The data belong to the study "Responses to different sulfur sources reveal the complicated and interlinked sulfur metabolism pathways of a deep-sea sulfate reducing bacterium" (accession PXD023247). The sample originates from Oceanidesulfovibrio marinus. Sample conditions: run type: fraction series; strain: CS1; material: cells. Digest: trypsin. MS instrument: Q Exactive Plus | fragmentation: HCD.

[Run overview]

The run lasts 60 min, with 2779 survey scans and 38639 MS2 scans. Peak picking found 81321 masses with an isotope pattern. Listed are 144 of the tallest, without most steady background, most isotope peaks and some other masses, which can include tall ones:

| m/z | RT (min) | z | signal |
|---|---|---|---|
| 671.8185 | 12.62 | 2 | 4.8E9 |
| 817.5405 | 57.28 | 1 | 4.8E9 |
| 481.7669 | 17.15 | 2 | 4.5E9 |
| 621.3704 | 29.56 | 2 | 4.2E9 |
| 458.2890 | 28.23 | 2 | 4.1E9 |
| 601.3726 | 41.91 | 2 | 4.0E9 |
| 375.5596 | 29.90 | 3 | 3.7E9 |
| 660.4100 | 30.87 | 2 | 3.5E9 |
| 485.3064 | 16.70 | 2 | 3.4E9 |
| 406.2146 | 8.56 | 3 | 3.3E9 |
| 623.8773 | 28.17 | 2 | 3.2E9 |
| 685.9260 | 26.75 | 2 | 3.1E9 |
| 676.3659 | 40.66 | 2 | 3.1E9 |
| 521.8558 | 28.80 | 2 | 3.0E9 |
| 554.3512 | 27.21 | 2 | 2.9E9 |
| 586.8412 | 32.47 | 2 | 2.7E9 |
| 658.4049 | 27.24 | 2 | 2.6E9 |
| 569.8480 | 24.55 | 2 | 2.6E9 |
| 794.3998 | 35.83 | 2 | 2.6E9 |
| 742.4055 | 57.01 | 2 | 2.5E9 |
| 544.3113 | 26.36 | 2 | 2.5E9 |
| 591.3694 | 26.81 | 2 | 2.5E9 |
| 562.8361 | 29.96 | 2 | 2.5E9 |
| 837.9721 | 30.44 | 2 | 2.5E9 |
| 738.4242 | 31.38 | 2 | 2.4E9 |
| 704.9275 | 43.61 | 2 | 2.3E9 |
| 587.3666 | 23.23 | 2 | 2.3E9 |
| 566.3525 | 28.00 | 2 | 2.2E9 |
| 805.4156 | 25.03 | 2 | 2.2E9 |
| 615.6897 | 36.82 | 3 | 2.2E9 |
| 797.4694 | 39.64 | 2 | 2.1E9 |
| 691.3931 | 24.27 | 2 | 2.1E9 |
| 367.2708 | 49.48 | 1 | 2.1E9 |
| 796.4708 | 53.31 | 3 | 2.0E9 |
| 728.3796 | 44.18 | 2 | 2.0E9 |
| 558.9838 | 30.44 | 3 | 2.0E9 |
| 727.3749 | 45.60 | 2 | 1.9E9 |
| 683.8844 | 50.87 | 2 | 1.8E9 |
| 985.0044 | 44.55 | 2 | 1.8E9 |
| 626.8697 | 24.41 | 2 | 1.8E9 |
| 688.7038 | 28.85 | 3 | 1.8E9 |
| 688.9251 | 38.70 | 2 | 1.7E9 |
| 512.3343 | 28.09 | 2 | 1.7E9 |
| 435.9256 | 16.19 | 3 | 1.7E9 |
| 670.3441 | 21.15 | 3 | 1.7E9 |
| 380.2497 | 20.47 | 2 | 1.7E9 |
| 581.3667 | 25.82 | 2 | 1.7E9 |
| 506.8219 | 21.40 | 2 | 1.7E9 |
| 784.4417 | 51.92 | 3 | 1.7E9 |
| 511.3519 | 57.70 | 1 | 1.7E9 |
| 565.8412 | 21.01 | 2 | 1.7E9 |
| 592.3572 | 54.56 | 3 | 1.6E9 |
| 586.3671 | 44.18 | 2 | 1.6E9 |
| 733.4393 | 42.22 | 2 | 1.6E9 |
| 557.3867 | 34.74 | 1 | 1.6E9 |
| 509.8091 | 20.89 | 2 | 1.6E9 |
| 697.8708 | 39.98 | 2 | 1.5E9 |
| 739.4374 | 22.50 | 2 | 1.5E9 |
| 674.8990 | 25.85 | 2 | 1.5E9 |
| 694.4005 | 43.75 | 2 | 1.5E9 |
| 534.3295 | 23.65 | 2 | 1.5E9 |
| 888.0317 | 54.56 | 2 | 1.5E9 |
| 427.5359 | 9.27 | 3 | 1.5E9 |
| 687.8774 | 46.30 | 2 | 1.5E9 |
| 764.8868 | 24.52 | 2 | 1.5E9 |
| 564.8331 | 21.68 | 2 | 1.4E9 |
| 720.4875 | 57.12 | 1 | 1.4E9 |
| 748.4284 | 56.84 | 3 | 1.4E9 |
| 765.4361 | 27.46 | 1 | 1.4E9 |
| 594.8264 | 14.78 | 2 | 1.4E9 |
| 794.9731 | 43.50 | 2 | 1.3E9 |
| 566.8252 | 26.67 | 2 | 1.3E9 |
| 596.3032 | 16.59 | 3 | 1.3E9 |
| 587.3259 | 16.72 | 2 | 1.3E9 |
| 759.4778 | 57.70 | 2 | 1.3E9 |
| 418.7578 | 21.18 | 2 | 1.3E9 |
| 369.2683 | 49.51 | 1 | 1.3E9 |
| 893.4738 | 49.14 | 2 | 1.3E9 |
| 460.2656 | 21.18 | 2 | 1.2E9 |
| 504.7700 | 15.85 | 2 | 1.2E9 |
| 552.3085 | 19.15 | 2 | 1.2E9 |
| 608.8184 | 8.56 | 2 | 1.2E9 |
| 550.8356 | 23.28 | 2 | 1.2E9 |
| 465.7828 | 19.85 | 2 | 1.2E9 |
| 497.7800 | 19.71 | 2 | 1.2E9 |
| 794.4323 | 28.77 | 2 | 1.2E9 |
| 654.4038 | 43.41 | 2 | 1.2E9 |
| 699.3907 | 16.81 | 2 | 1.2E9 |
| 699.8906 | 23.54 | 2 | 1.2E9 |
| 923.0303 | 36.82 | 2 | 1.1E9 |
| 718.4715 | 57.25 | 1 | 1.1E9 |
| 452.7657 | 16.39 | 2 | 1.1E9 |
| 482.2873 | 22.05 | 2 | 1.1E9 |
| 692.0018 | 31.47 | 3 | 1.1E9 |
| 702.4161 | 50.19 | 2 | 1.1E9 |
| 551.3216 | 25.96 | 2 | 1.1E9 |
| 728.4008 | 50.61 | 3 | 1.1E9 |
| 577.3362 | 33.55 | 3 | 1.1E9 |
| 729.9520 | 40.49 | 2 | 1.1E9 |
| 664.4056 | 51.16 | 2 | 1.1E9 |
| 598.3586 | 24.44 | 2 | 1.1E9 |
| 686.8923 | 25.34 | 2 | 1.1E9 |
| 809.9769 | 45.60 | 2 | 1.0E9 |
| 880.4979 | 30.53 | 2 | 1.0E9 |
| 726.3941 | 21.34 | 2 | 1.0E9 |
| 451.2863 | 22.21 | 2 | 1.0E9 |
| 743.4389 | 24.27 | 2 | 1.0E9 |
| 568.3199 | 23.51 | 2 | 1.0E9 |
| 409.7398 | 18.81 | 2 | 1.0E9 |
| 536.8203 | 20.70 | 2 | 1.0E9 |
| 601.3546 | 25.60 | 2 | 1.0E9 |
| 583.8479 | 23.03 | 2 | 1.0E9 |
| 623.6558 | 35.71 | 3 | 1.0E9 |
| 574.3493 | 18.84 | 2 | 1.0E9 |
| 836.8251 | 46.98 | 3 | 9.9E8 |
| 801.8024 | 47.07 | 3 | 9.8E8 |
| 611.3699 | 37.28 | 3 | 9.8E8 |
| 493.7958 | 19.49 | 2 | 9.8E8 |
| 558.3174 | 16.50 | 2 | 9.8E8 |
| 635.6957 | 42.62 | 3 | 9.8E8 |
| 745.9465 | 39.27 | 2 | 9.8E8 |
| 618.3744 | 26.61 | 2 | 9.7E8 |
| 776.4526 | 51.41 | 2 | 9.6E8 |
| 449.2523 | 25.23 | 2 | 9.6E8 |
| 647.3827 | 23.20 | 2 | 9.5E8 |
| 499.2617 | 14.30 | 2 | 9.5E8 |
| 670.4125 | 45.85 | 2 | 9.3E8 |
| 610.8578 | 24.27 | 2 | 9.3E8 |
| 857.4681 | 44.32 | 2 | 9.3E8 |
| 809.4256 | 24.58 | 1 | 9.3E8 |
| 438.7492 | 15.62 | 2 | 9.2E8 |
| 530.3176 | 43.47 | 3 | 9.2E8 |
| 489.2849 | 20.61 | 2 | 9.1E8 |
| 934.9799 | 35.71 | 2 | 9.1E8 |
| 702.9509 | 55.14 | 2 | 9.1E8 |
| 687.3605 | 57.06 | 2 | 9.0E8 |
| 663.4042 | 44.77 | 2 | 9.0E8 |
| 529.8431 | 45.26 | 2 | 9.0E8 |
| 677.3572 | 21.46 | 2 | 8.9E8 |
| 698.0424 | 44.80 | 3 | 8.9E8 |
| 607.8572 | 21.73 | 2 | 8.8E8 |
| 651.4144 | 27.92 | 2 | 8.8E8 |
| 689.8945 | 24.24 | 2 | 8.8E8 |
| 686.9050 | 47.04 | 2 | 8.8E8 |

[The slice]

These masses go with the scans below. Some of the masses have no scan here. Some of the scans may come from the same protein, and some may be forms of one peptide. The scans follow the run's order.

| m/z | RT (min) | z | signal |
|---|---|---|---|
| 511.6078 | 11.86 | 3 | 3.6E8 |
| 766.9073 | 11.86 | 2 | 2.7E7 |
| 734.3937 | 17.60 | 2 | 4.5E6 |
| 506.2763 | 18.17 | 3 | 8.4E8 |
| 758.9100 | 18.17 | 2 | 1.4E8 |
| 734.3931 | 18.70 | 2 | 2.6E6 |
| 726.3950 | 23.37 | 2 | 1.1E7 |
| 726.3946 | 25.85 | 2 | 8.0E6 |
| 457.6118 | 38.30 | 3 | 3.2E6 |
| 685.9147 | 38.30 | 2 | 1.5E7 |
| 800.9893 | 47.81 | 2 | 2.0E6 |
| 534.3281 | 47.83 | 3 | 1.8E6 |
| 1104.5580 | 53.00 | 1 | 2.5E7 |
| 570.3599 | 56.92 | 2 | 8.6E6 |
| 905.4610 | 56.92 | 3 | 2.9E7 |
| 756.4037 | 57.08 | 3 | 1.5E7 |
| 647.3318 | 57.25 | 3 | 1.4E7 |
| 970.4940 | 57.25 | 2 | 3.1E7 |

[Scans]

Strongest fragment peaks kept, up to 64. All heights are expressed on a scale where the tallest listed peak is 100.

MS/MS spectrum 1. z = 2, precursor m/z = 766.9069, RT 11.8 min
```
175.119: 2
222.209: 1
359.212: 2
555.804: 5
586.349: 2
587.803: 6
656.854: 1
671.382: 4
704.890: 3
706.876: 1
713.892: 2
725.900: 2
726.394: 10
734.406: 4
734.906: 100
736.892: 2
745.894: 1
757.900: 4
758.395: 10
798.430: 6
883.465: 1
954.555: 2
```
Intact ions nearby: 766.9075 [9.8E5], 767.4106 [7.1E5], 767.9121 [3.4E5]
Peptide call: [TMT6plex]-EARPDAIM[Oxidation]ATGR
Match probability: 90%
Protein: Malate dehydrogenase (E8L03_13895, A0ABX6NIA6)
Interpreted peaks: 175.12 y1, 587.80 y11 2+, 359.21 b1, 586.35 b3, 798.43 b5, 671.38 y7-CH4SO, 883.47 y9-CH4SO, 555.80 y11-CH4SO 2+, 734.91 precursor-CH4SO 2+, 757.90 precursor-H2O 2+, 758.40 precursor-NH3 2+

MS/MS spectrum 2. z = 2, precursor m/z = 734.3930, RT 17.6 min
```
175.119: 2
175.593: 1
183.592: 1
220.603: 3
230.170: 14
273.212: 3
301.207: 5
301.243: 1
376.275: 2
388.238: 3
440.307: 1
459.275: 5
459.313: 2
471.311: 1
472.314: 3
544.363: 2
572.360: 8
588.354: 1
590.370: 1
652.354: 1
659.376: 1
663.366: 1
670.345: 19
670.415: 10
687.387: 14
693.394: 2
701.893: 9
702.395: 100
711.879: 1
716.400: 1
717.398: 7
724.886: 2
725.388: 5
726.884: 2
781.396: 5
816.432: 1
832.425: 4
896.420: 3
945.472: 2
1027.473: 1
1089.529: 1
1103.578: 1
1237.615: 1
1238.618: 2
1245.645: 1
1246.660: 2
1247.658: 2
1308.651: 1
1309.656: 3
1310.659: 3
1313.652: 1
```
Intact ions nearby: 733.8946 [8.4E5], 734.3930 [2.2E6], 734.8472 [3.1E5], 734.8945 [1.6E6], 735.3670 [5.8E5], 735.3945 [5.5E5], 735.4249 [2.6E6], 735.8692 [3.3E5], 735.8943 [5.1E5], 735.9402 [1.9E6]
Peptide call: [TMT6plex]-ASAIN[Deamidated]EEM[Oxidation]K[TMT6plex]
Match probability: 99%
Protein: Malate dehydrogenase (E8L03_13895, A0ABX6NIA6)
Interpreted peaks: 376.28 y1, 652.35 y3, 781.40 y4, 896.42 y5, 301.21 b1, 388.24 b2, 459.28 b3, 572.36 b4, 687.39 b5, 816.43 b6, 945.47 b7, 459.31 y2-CH4SO, 588.35 y3-CH4SO, 717.40 y4-CH4SO, 832.43 y5-CH4SO, 1103.58 y8-CH4SO, 273.21 a1, 544.36 a4, 702.40 precursor-CH4SO 2+, 725.39 precursor-H2O 2+, 230.17 cleaved tag

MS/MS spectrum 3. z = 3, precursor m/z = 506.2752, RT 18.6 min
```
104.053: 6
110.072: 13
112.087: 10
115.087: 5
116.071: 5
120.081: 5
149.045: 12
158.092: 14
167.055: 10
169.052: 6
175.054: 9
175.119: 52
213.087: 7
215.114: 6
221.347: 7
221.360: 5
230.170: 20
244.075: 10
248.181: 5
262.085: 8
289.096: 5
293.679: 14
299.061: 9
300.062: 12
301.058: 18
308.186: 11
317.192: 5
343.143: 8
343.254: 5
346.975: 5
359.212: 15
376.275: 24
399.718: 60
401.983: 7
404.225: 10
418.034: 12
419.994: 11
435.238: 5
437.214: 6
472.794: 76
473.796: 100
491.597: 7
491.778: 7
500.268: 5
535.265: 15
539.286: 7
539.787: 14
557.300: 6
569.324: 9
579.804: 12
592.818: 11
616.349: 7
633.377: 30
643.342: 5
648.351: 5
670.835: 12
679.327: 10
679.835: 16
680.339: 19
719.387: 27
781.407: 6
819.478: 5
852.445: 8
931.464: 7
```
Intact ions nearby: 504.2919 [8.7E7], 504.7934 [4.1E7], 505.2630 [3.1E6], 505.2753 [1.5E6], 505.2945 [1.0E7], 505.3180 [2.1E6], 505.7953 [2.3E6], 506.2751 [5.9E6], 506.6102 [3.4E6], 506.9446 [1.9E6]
Relative to scan 1, the neutral mass is about 16.00 Da lighter. Recurring here: scan 1's b1 and y1. Shifted by that mass, divided by the ion's charge: scan 1's y11 2+ to 579.80.
Peptide call: [TMT6plex]-EARPDAIMATGR
Match probability: 99%
Protein: Malate dehydrogenase (E8L03_13895, A0ABX6NIA6)
Interpreted peaks: 175.12 y1, 404.23 y4, 535.27 y5, 648.35 y6, 719.39 y7, 931.46 y9, 579.80 y11 2+, 359.21 b1, 293.68 b3 2+, 399.72 b5 2+, 435.24 b6 2+, 491.78 b7 2+, 557.30 b8 2+, 592.82 b9 2+, 643.34 b10 2+, 158.09 y1-NH3, 215.11 y2-NH3, 569.32 b3-NH3, 781.41 b5-NH3, 852.45 b6-NH3, 500.27 precursor-H2O 3+, 104.05 imm. M, 112.09 imm. R-NH3, 230.17 cleaved tag

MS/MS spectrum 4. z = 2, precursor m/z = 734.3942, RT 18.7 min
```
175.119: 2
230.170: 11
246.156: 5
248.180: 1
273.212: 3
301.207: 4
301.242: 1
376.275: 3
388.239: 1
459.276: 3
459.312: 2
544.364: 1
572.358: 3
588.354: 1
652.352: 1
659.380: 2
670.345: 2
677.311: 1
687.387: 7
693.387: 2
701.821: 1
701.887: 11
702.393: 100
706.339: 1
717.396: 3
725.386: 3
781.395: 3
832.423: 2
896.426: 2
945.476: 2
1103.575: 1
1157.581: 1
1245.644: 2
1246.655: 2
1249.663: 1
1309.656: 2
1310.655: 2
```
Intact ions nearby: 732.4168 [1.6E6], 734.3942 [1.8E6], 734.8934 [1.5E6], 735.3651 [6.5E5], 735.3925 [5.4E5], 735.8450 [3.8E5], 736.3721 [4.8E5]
The same precursor as scan 2. Shared peaks include scan 2's b3, b4, b5, b7, y1, y3, y4 and y5.
Peptide call: [TMT6plex]-ASAIN[Deamidated]EEM[Oxidation]K[TMT6plex]
Match probability: 99%
Protein: Malate dehydrogenase (E8L03_13895, A0ABX6NIA6)
Interpreted peaks: 376.28 y1, 652.35 y3, 781.40 y4, 896.43 y5, 301.21 b1, 388.24 b2, 459.28 b3, 572.36 b4, 687.39 b5, 945.48 b7, 459.31 y2-CH4SO, 588.35 y3-CH4SO, 717.40 y4-CH4SO, 832.42 y5-CH4SO, 1103.58 y8-CH4SO, 273.21 a1, 544.36 a4, 702.39 precursor-CH4SO 2+, 725.39 precursor-H2O 2+, 230.17 cleaved tag

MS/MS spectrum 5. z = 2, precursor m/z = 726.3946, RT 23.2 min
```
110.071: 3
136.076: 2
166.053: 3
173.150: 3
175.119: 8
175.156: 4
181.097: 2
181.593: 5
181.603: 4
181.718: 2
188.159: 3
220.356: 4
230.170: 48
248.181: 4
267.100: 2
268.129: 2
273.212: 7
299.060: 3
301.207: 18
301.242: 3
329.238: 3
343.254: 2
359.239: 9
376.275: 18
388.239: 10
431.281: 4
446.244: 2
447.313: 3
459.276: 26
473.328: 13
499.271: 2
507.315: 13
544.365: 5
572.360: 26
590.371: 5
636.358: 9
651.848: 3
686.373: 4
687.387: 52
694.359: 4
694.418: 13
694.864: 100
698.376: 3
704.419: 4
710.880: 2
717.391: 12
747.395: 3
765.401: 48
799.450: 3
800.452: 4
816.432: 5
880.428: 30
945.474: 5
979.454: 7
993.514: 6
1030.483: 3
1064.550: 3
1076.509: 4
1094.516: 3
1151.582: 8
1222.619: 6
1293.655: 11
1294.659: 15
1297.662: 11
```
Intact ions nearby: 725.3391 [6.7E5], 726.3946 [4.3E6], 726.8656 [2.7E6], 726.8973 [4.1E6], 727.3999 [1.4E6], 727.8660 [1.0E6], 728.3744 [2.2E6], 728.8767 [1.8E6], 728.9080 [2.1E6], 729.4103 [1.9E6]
Against scan 2, this peptide measures about 16.00 Da lighter. Shared peaks include scan 2's b1, b2, b3, b4, b5, b6, b7 and y1. Moved by the same mass: that scan's y3 to 636.36, y4 to 765.40, y5 to 880.43.
Peptide call: [TMT6plex]-ASAIN[Deamidated]EEMK[TMT6plex]
Match probability: 99%
Protein: Malate dehydrogenase (E8L03_13895, A0ABX6NIA6)
Interpreted peaks: 376.28 y1, 507.32 y2, 636.36 y3, 765.40 y4, 880.43 y5, 993.51 y6, 1064.55 y7, 1151.58 y8, 301.21 b1, 388.24 b2, 459.28 b3, 572.36 b4, 687.39 b5, 816.43 b6, 945.47 b7, 1076.51 b8, 747.40 y4-H2O, 273.21 a1, 431.28 a3, 544.37 a4, 717.39 precursor-H2O 2+, 230.17 cleaved tag

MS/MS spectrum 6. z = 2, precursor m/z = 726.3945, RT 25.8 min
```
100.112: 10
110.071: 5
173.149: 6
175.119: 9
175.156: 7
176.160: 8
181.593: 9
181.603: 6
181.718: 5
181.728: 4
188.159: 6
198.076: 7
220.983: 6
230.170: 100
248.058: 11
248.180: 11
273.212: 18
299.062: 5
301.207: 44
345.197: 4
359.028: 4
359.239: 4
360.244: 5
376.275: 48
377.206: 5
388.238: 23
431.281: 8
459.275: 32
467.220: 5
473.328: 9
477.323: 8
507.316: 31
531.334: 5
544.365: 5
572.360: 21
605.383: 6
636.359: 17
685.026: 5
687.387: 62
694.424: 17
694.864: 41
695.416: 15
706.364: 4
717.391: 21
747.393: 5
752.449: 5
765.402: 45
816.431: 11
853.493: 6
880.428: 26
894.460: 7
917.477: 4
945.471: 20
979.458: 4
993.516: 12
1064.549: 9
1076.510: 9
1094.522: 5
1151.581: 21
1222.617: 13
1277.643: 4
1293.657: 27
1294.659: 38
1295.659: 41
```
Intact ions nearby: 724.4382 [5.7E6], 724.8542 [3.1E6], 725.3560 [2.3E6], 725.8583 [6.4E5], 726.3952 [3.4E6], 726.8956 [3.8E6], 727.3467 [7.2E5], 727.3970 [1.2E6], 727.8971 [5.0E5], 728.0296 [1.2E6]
Same precursor as scan 5, but 3 min later. The peaks in common include that scan's y1, y2, y3, y4, y5, y6, y7 and y8.
Peptide call: [TMT6plex]-ASAIN[Deamidated]EEMK[TMT6plex]
Match probability: 99%
Protein: Malate dehydrogenase (E8L03_13895, A0ABX6NIA6)
Interpreted peaks: 376.28 y1, 507.32 y2, 636.36 y3, 765.40 y4, 880.43 y5, 993.52 y6, 1064.55 y7, 1151.58 y8, 301.21 b1, 388.24 b2, 459.28 b3, 572.36 b4, 687.39 b5, 816.43 b6, 945.47 b7, 1076.51 b8, 747.39 y4-H2O, 273.21 a1, 360.24 a2, 431.28 a3, 544.37 a4, 917.48 a7, 717.39 precursor-H2O 2+, 230.17 cleaved tag

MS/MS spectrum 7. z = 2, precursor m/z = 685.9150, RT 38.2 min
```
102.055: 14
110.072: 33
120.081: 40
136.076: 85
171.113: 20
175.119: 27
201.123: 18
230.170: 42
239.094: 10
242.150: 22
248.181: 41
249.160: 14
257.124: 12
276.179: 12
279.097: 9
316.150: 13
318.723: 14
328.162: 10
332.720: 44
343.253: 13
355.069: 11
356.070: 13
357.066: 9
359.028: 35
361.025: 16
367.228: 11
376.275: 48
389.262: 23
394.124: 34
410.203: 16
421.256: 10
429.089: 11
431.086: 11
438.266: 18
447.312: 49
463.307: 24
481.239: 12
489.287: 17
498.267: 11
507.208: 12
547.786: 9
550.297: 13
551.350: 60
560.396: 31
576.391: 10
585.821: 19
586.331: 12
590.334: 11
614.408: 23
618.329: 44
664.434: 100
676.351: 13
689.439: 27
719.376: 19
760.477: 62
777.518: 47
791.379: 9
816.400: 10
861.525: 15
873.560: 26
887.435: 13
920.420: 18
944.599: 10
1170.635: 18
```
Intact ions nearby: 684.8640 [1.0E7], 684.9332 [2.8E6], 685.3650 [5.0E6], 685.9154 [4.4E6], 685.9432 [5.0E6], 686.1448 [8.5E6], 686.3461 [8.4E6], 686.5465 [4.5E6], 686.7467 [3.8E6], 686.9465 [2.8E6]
Peptide call: VAAANALAELAK[TMT6plex]
Match probability: 99%
Protein: Malate dehydrogenase (E8L03_13895, A0ABX6NIA6)
Interpreted peaks: 376.28 y1, 447.31 y2, 560.40 y3, 689.44 y4, 760.48 y5, 873.56 y6, 944.60 y7, 171.11 b2, 242.15 b3, 498.27 b6, 410.20 b5-NH3, 481.24 b6-NH3, 257.12 int AAN, 328.16 int AAAN, 102.06 imm. E, 230.17 cleaved tag

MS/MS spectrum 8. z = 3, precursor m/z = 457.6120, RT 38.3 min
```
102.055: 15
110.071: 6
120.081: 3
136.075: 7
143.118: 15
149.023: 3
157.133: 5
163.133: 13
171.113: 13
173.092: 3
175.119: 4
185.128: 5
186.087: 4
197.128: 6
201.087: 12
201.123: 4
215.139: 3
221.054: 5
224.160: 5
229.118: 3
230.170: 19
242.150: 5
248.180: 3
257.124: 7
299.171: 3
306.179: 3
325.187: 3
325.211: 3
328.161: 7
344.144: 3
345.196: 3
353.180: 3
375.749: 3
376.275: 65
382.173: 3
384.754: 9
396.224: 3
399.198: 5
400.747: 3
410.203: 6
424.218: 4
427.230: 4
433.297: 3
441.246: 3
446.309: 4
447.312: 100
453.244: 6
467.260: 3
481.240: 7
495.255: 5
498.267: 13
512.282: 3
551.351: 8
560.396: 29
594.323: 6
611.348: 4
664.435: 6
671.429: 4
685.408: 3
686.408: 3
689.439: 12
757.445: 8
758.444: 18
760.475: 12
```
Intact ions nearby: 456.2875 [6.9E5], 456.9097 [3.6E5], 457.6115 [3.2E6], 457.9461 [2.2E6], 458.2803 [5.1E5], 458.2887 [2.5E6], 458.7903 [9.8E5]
The same neutral mass as scan 7, in a different charge state and at about the same time. Shared peaks include scan 7's b2, b3, b6, y1, y2, y3, y4 and y5.
Peptide call: VAAANALAELAK[TMT6plex]
Match probability: 99%
Protein: Malate dehydrogenase (E8L03_13895, A0ABX6NIA6)
Interpreted peaks: 376.28 y1, 447.31 y2, 224.16 y2 2+, 560.40 y3, 689.44 y4, 760.48 y5, 171.11 b2, 242.15 b3, 427.23 b5, 498.27 b6, 611.35 b7, 671.43 y4-H2O, 410.20 b5-NH3, 481.24 b6-NH3, 594.32 b7-NH3, 143.12 a2, 157.13 int AL-CO, 173.09 int AE-CO, 185.13 int AL, 186.09 int AN, 201.09 int AE, 257.12 int AAN, 299.17 int NAL, 328.16 int AAAN, 102.06 imm. E, 230.17 cleaved tag

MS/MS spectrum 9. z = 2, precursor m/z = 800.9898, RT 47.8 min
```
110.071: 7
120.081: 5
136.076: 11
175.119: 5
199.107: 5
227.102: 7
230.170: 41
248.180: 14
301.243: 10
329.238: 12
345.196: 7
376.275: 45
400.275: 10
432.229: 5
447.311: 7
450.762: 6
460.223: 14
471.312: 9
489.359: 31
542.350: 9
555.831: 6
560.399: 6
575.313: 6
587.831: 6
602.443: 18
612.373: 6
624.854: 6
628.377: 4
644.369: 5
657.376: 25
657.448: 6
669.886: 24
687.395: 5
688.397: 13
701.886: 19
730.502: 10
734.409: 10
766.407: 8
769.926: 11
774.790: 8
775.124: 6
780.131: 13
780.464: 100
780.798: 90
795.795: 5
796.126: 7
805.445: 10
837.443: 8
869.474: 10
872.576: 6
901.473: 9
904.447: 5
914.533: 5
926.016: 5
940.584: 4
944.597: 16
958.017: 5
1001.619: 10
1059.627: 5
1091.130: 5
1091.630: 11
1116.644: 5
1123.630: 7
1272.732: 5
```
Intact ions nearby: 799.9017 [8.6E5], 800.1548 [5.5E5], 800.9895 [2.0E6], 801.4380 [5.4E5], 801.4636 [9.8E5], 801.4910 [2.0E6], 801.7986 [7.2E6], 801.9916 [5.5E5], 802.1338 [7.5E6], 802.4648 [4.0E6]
Against scan 7, the neutral mass is about 230.15 Da heavier. Shared peaks include scan 7's y1, y2, y3 and y7.
Peptide call: [TMT6plex]-VAAAN[Deamidated]ALAELAK[TMT6plex]
Match probability: 99%
Protein: Malate dehydrogenase (E8L03_13895, A0ABX6NIA6)
Interpreted peaks: 376.28 y1, 447.31 y2, 560.40 y3, 944.60 y7, 1059.63 y8, 1272.73 y11, 329.24 b1, 400.28 b2, 471.31 b3, 542.35 b4, 657.38 b5, 301.24 a1, 230.17 cleaved tag

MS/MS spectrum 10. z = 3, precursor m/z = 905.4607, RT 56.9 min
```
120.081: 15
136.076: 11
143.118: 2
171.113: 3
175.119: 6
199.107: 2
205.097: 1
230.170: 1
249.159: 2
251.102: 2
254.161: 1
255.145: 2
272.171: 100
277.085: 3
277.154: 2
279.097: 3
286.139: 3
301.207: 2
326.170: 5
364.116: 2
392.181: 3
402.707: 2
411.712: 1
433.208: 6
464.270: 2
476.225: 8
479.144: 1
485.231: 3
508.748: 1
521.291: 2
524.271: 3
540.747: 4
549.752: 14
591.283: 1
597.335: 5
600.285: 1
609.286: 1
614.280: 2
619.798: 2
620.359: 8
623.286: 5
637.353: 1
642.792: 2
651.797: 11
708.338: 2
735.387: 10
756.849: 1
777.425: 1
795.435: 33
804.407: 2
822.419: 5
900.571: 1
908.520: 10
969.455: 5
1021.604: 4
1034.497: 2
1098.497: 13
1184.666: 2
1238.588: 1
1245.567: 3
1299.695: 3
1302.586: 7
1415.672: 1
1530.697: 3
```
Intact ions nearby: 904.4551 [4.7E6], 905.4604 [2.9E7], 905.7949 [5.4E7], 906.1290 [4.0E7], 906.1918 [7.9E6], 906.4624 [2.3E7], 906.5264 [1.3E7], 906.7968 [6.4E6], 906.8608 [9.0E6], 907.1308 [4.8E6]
Peptide call: [TMT6plex]-AYGVDSM[Oxidation]EFGIDYIIPTPLDPR
Match probability: 99%
Protein: Malate dehydrogenase (E8L03_13895, A0ABX6NIA6)
Interpreted peaks: 175.12 y1, 272.17 y2, 597.34 y5, 795.44 y7, 908.52 y8, 1021.60 y9, 1184.67 y10, 1299.70 y11, 301.21 b1, 464.27 b2, 521.29 b3, 620.36 b4, 735.39 b5, 822.42 b6, 969.46 b7, 1098.50 b8, 1245.57 b9, 1302.59 b10, 1415.67 b11, 1530.70 b12, 254.16 y2-H2O, 255.15 y2-NH3, 777.43 y7-H2O, 804.41 b6-H2O, 1034.50 b8-CH4SO, 1238.59 b10-CH4SO, 143.12 int GI-CO, 171.11 int GI, 199.11 int PT, 205.10 int FG, 249.16 int YI-CO, 251.10 int DY-CO, 277.09 int M[Oxidation]E, 277.15 int YI, 279.10 int DY, 286.14 int GID, 326.17 int PLD, 364.12 int SM[Oxidation]E, 392.18 int IDY, 433.21 int FGID, 479.14 int DSM[Oxidation]E, 524.27 int PTPLD, 120.08 imm. F, 136.08 imm. Y, 230.17 cleaved tag

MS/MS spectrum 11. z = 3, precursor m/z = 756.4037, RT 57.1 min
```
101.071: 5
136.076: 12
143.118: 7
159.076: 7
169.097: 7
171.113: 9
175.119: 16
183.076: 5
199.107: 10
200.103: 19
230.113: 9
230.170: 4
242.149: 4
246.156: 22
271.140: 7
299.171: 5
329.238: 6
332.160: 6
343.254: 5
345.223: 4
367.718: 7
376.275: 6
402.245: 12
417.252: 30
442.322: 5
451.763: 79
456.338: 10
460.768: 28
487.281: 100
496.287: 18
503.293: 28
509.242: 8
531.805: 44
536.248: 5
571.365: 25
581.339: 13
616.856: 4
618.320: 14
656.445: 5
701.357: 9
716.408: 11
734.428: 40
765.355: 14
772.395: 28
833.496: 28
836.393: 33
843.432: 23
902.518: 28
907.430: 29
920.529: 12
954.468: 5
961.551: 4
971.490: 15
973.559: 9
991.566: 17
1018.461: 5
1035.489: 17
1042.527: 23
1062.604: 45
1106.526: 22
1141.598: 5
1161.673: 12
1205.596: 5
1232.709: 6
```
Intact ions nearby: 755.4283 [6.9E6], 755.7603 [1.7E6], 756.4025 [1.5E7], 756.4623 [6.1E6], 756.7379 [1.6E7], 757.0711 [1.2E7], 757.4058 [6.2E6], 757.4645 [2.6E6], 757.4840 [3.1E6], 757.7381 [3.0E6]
Peptide call: [TMT6plex]-VIEYVSAAVAQAAM[Oxidation]DTGVAR
Match probability: 99%
Protein: Malate dehydrogenase (E8L03_13895, A0ABX6NIA6)
Interpreted peaks: 175.12 y1, 246.16 y2, 345.22 y3, 402.25 y4, 503.29 y5, 618.32 y6, 765.36 y7, 836.39 y8, 907.43 y9, 1035.49 y10, 1106.53 y11, 1205.60 y12, 329.24 b1, 442.32 b2, 571.37 b3, 734.43 b4, 833.50 b5, 920.53 b6, 991.57 b7, 1062.60 b8, 1161.67 b9, 1232.71 b10, 701.36 y7-CH4SO, 772.40 y8-CH4SO, 843.43 y9-CH4SO, 971.49 y10-CH4SO, 1018.46 y10-NH3, 509.24 y10-H2O 2+, 1042.53 y11-CH4SO, 1141.60 y12-CH4SO, 902.52 b6-H2O, 973.56 b7-H2O, 143.12 int AV-CO, 159.08 int SA, 171.11 int AV, 200.10 int AQ, 230.11 int SAA, 242.15 int AAV, 271.14 int AQA, 299.17 int VAQ, 101.07 imm. Q, 136.08 imm. Y, 230.17 cleaved tag

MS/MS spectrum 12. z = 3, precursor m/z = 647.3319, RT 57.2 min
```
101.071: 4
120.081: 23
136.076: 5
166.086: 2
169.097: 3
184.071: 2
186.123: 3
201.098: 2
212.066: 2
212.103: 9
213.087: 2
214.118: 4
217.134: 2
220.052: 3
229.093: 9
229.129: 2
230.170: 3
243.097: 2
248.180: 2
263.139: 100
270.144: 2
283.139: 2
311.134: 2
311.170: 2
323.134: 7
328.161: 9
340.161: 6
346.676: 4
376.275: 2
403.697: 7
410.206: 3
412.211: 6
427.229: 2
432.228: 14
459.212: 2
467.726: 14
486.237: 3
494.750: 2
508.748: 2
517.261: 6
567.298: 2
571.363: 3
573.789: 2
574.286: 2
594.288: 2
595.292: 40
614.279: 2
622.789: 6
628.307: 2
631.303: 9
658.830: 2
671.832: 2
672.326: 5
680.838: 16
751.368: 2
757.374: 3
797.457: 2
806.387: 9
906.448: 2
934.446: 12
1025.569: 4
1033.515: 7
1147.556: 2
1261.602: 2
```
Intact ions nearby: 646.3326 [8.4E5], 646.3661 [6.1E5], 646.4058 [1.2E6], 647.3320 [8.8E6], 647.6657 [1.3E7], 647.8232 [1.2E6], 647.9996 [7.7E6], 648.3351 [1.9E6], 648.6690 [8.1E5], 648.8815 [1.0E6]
Peptide call: [TMT6plex]-SDYPNQVNNVLGFPF
Match probability: 99%
Protein: Malate dehydrogenase (E8L03_13895, A0ABX6NIA6)
Interpreted peaks: 166.09 y1, 263.14 y2, 410.21 y3, 432.23 b2, 595.29 b3, 806.39 b5, 934.45 b6, 1033.52 b7, 1147.56 b8, 1261.60 b9, 567.30 a3, 906.45 a6, 186.12 int VN-CO, 201.10 int NN-CO, 212.10 int PN, 214.12 int VN, 229.09 int NN, 328.16 int VNN, 340.16 int PNQ, 427.23 int VNNV, 101.07 imm. Q, 120.08 imm. F, 136.08 imm. Y, 230.17 cleaved tag

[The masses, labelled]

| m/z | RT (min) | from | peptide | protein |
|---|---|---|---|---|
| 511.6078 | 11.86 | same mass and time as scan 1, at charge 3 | [TMT6plex]-EARPDAIM[Oxidation]ATGR | Malate dehydrogenase (A0ABX6NIA6) |
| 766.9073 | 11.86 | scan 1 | [TMT6plex]-EARPDAIM[Oxidation]ATGR | Malate dehydrogenase (A0ABX6NIA6) |
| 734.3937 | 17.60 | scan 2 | [TMT6plex]-ASAIN[Deamidated]EEM[Oxidation]K[TMT6plex] | Malate dehydrogenase (A0ABX6NIA6) |
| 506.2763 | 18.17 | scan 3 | [TMT6plex]-EARPDAIMATGR | Malate dehydrogenase (A0ABX6NIA6) |
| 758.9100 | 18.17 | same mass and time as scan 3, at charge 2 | [TMT6plex]-EARPDAIMATGR | Malate dehydrogenase (A0ABX6NIA6) |
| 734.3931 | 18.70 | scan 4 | [TMT6plex]-ASAIN[Deamidated]EEM[Oxidation]K[TMT6plex] | Malate dehydrogenase (A0ABX6NIA6) |
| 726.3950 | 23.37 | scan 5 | [TMT6plex]-ASAIN[Deamidated]EEMK[TMT6plex] | Malate dehydrogenase (A0ABX6NIA6) |
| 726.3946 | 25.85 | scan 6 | [TMT6plex]-ASAIN[Deamidated]EEMK[TMT6plex] | Malate dehydrogenase (A0ABX6NIA6) |
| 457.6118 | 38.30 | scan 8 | VAAANALAELAK[TMT6plex] | Malate dehydrogenase (A0ABX6NIA6) |
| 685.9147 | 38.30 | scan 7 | VAAANALAELAK[TMT6plex] | Malate dehydrogenase (A0ABX6NIA6) |
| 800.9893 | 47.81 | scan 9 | [TMT6plex]-VAAAN[Deamidated]ALAELAK[TMT6plex] | Malate dehydrogenase (A0ABX6NIA6) |
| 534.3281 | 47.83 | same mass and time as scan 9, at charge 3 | [TMT6plex]-VAAAN[Deamidated]ALAELAK[TMT6plex] | Malate dehydrogenase (A0ABX6NIA6) |
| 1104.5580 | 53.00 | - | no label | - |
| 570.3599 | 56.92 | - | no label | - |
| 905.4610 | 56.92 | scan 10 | [TMT6plex]-AYGVDSM[Oxidation]EFGIDYIIPTPLDPR | Malate dehydrogenase (A0ABX6NIA6) |
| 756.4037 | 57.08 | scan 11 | [TMT6plex]-VIEYVSAAVAQAAM[Oxidation]DTGVAR | Malate dehydrogenase (A0ABX6NIA6) |
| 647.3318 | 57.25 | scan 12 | [TMT6plex]-SDYPNQVNNVLGFPF | Malate dehydrogenase (A0ABX6NIA6) |
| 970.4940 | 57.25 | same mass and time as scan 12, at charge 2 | [TMT6plex]-SDYPNQVNNVLGFPF | Malate dehydrogenase (A0ABX6NIA6) |

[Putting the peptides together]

- Scans 1, 2, 3, 4, 5, 6, 7, 8, 9, 10, 11 and 12: 6 peptides of Malate dehydrogenase (E8L03_13895, A0ABX6NIA6). These scans cover residues 298-324, 334-354 and 364-405 of its 440 residues.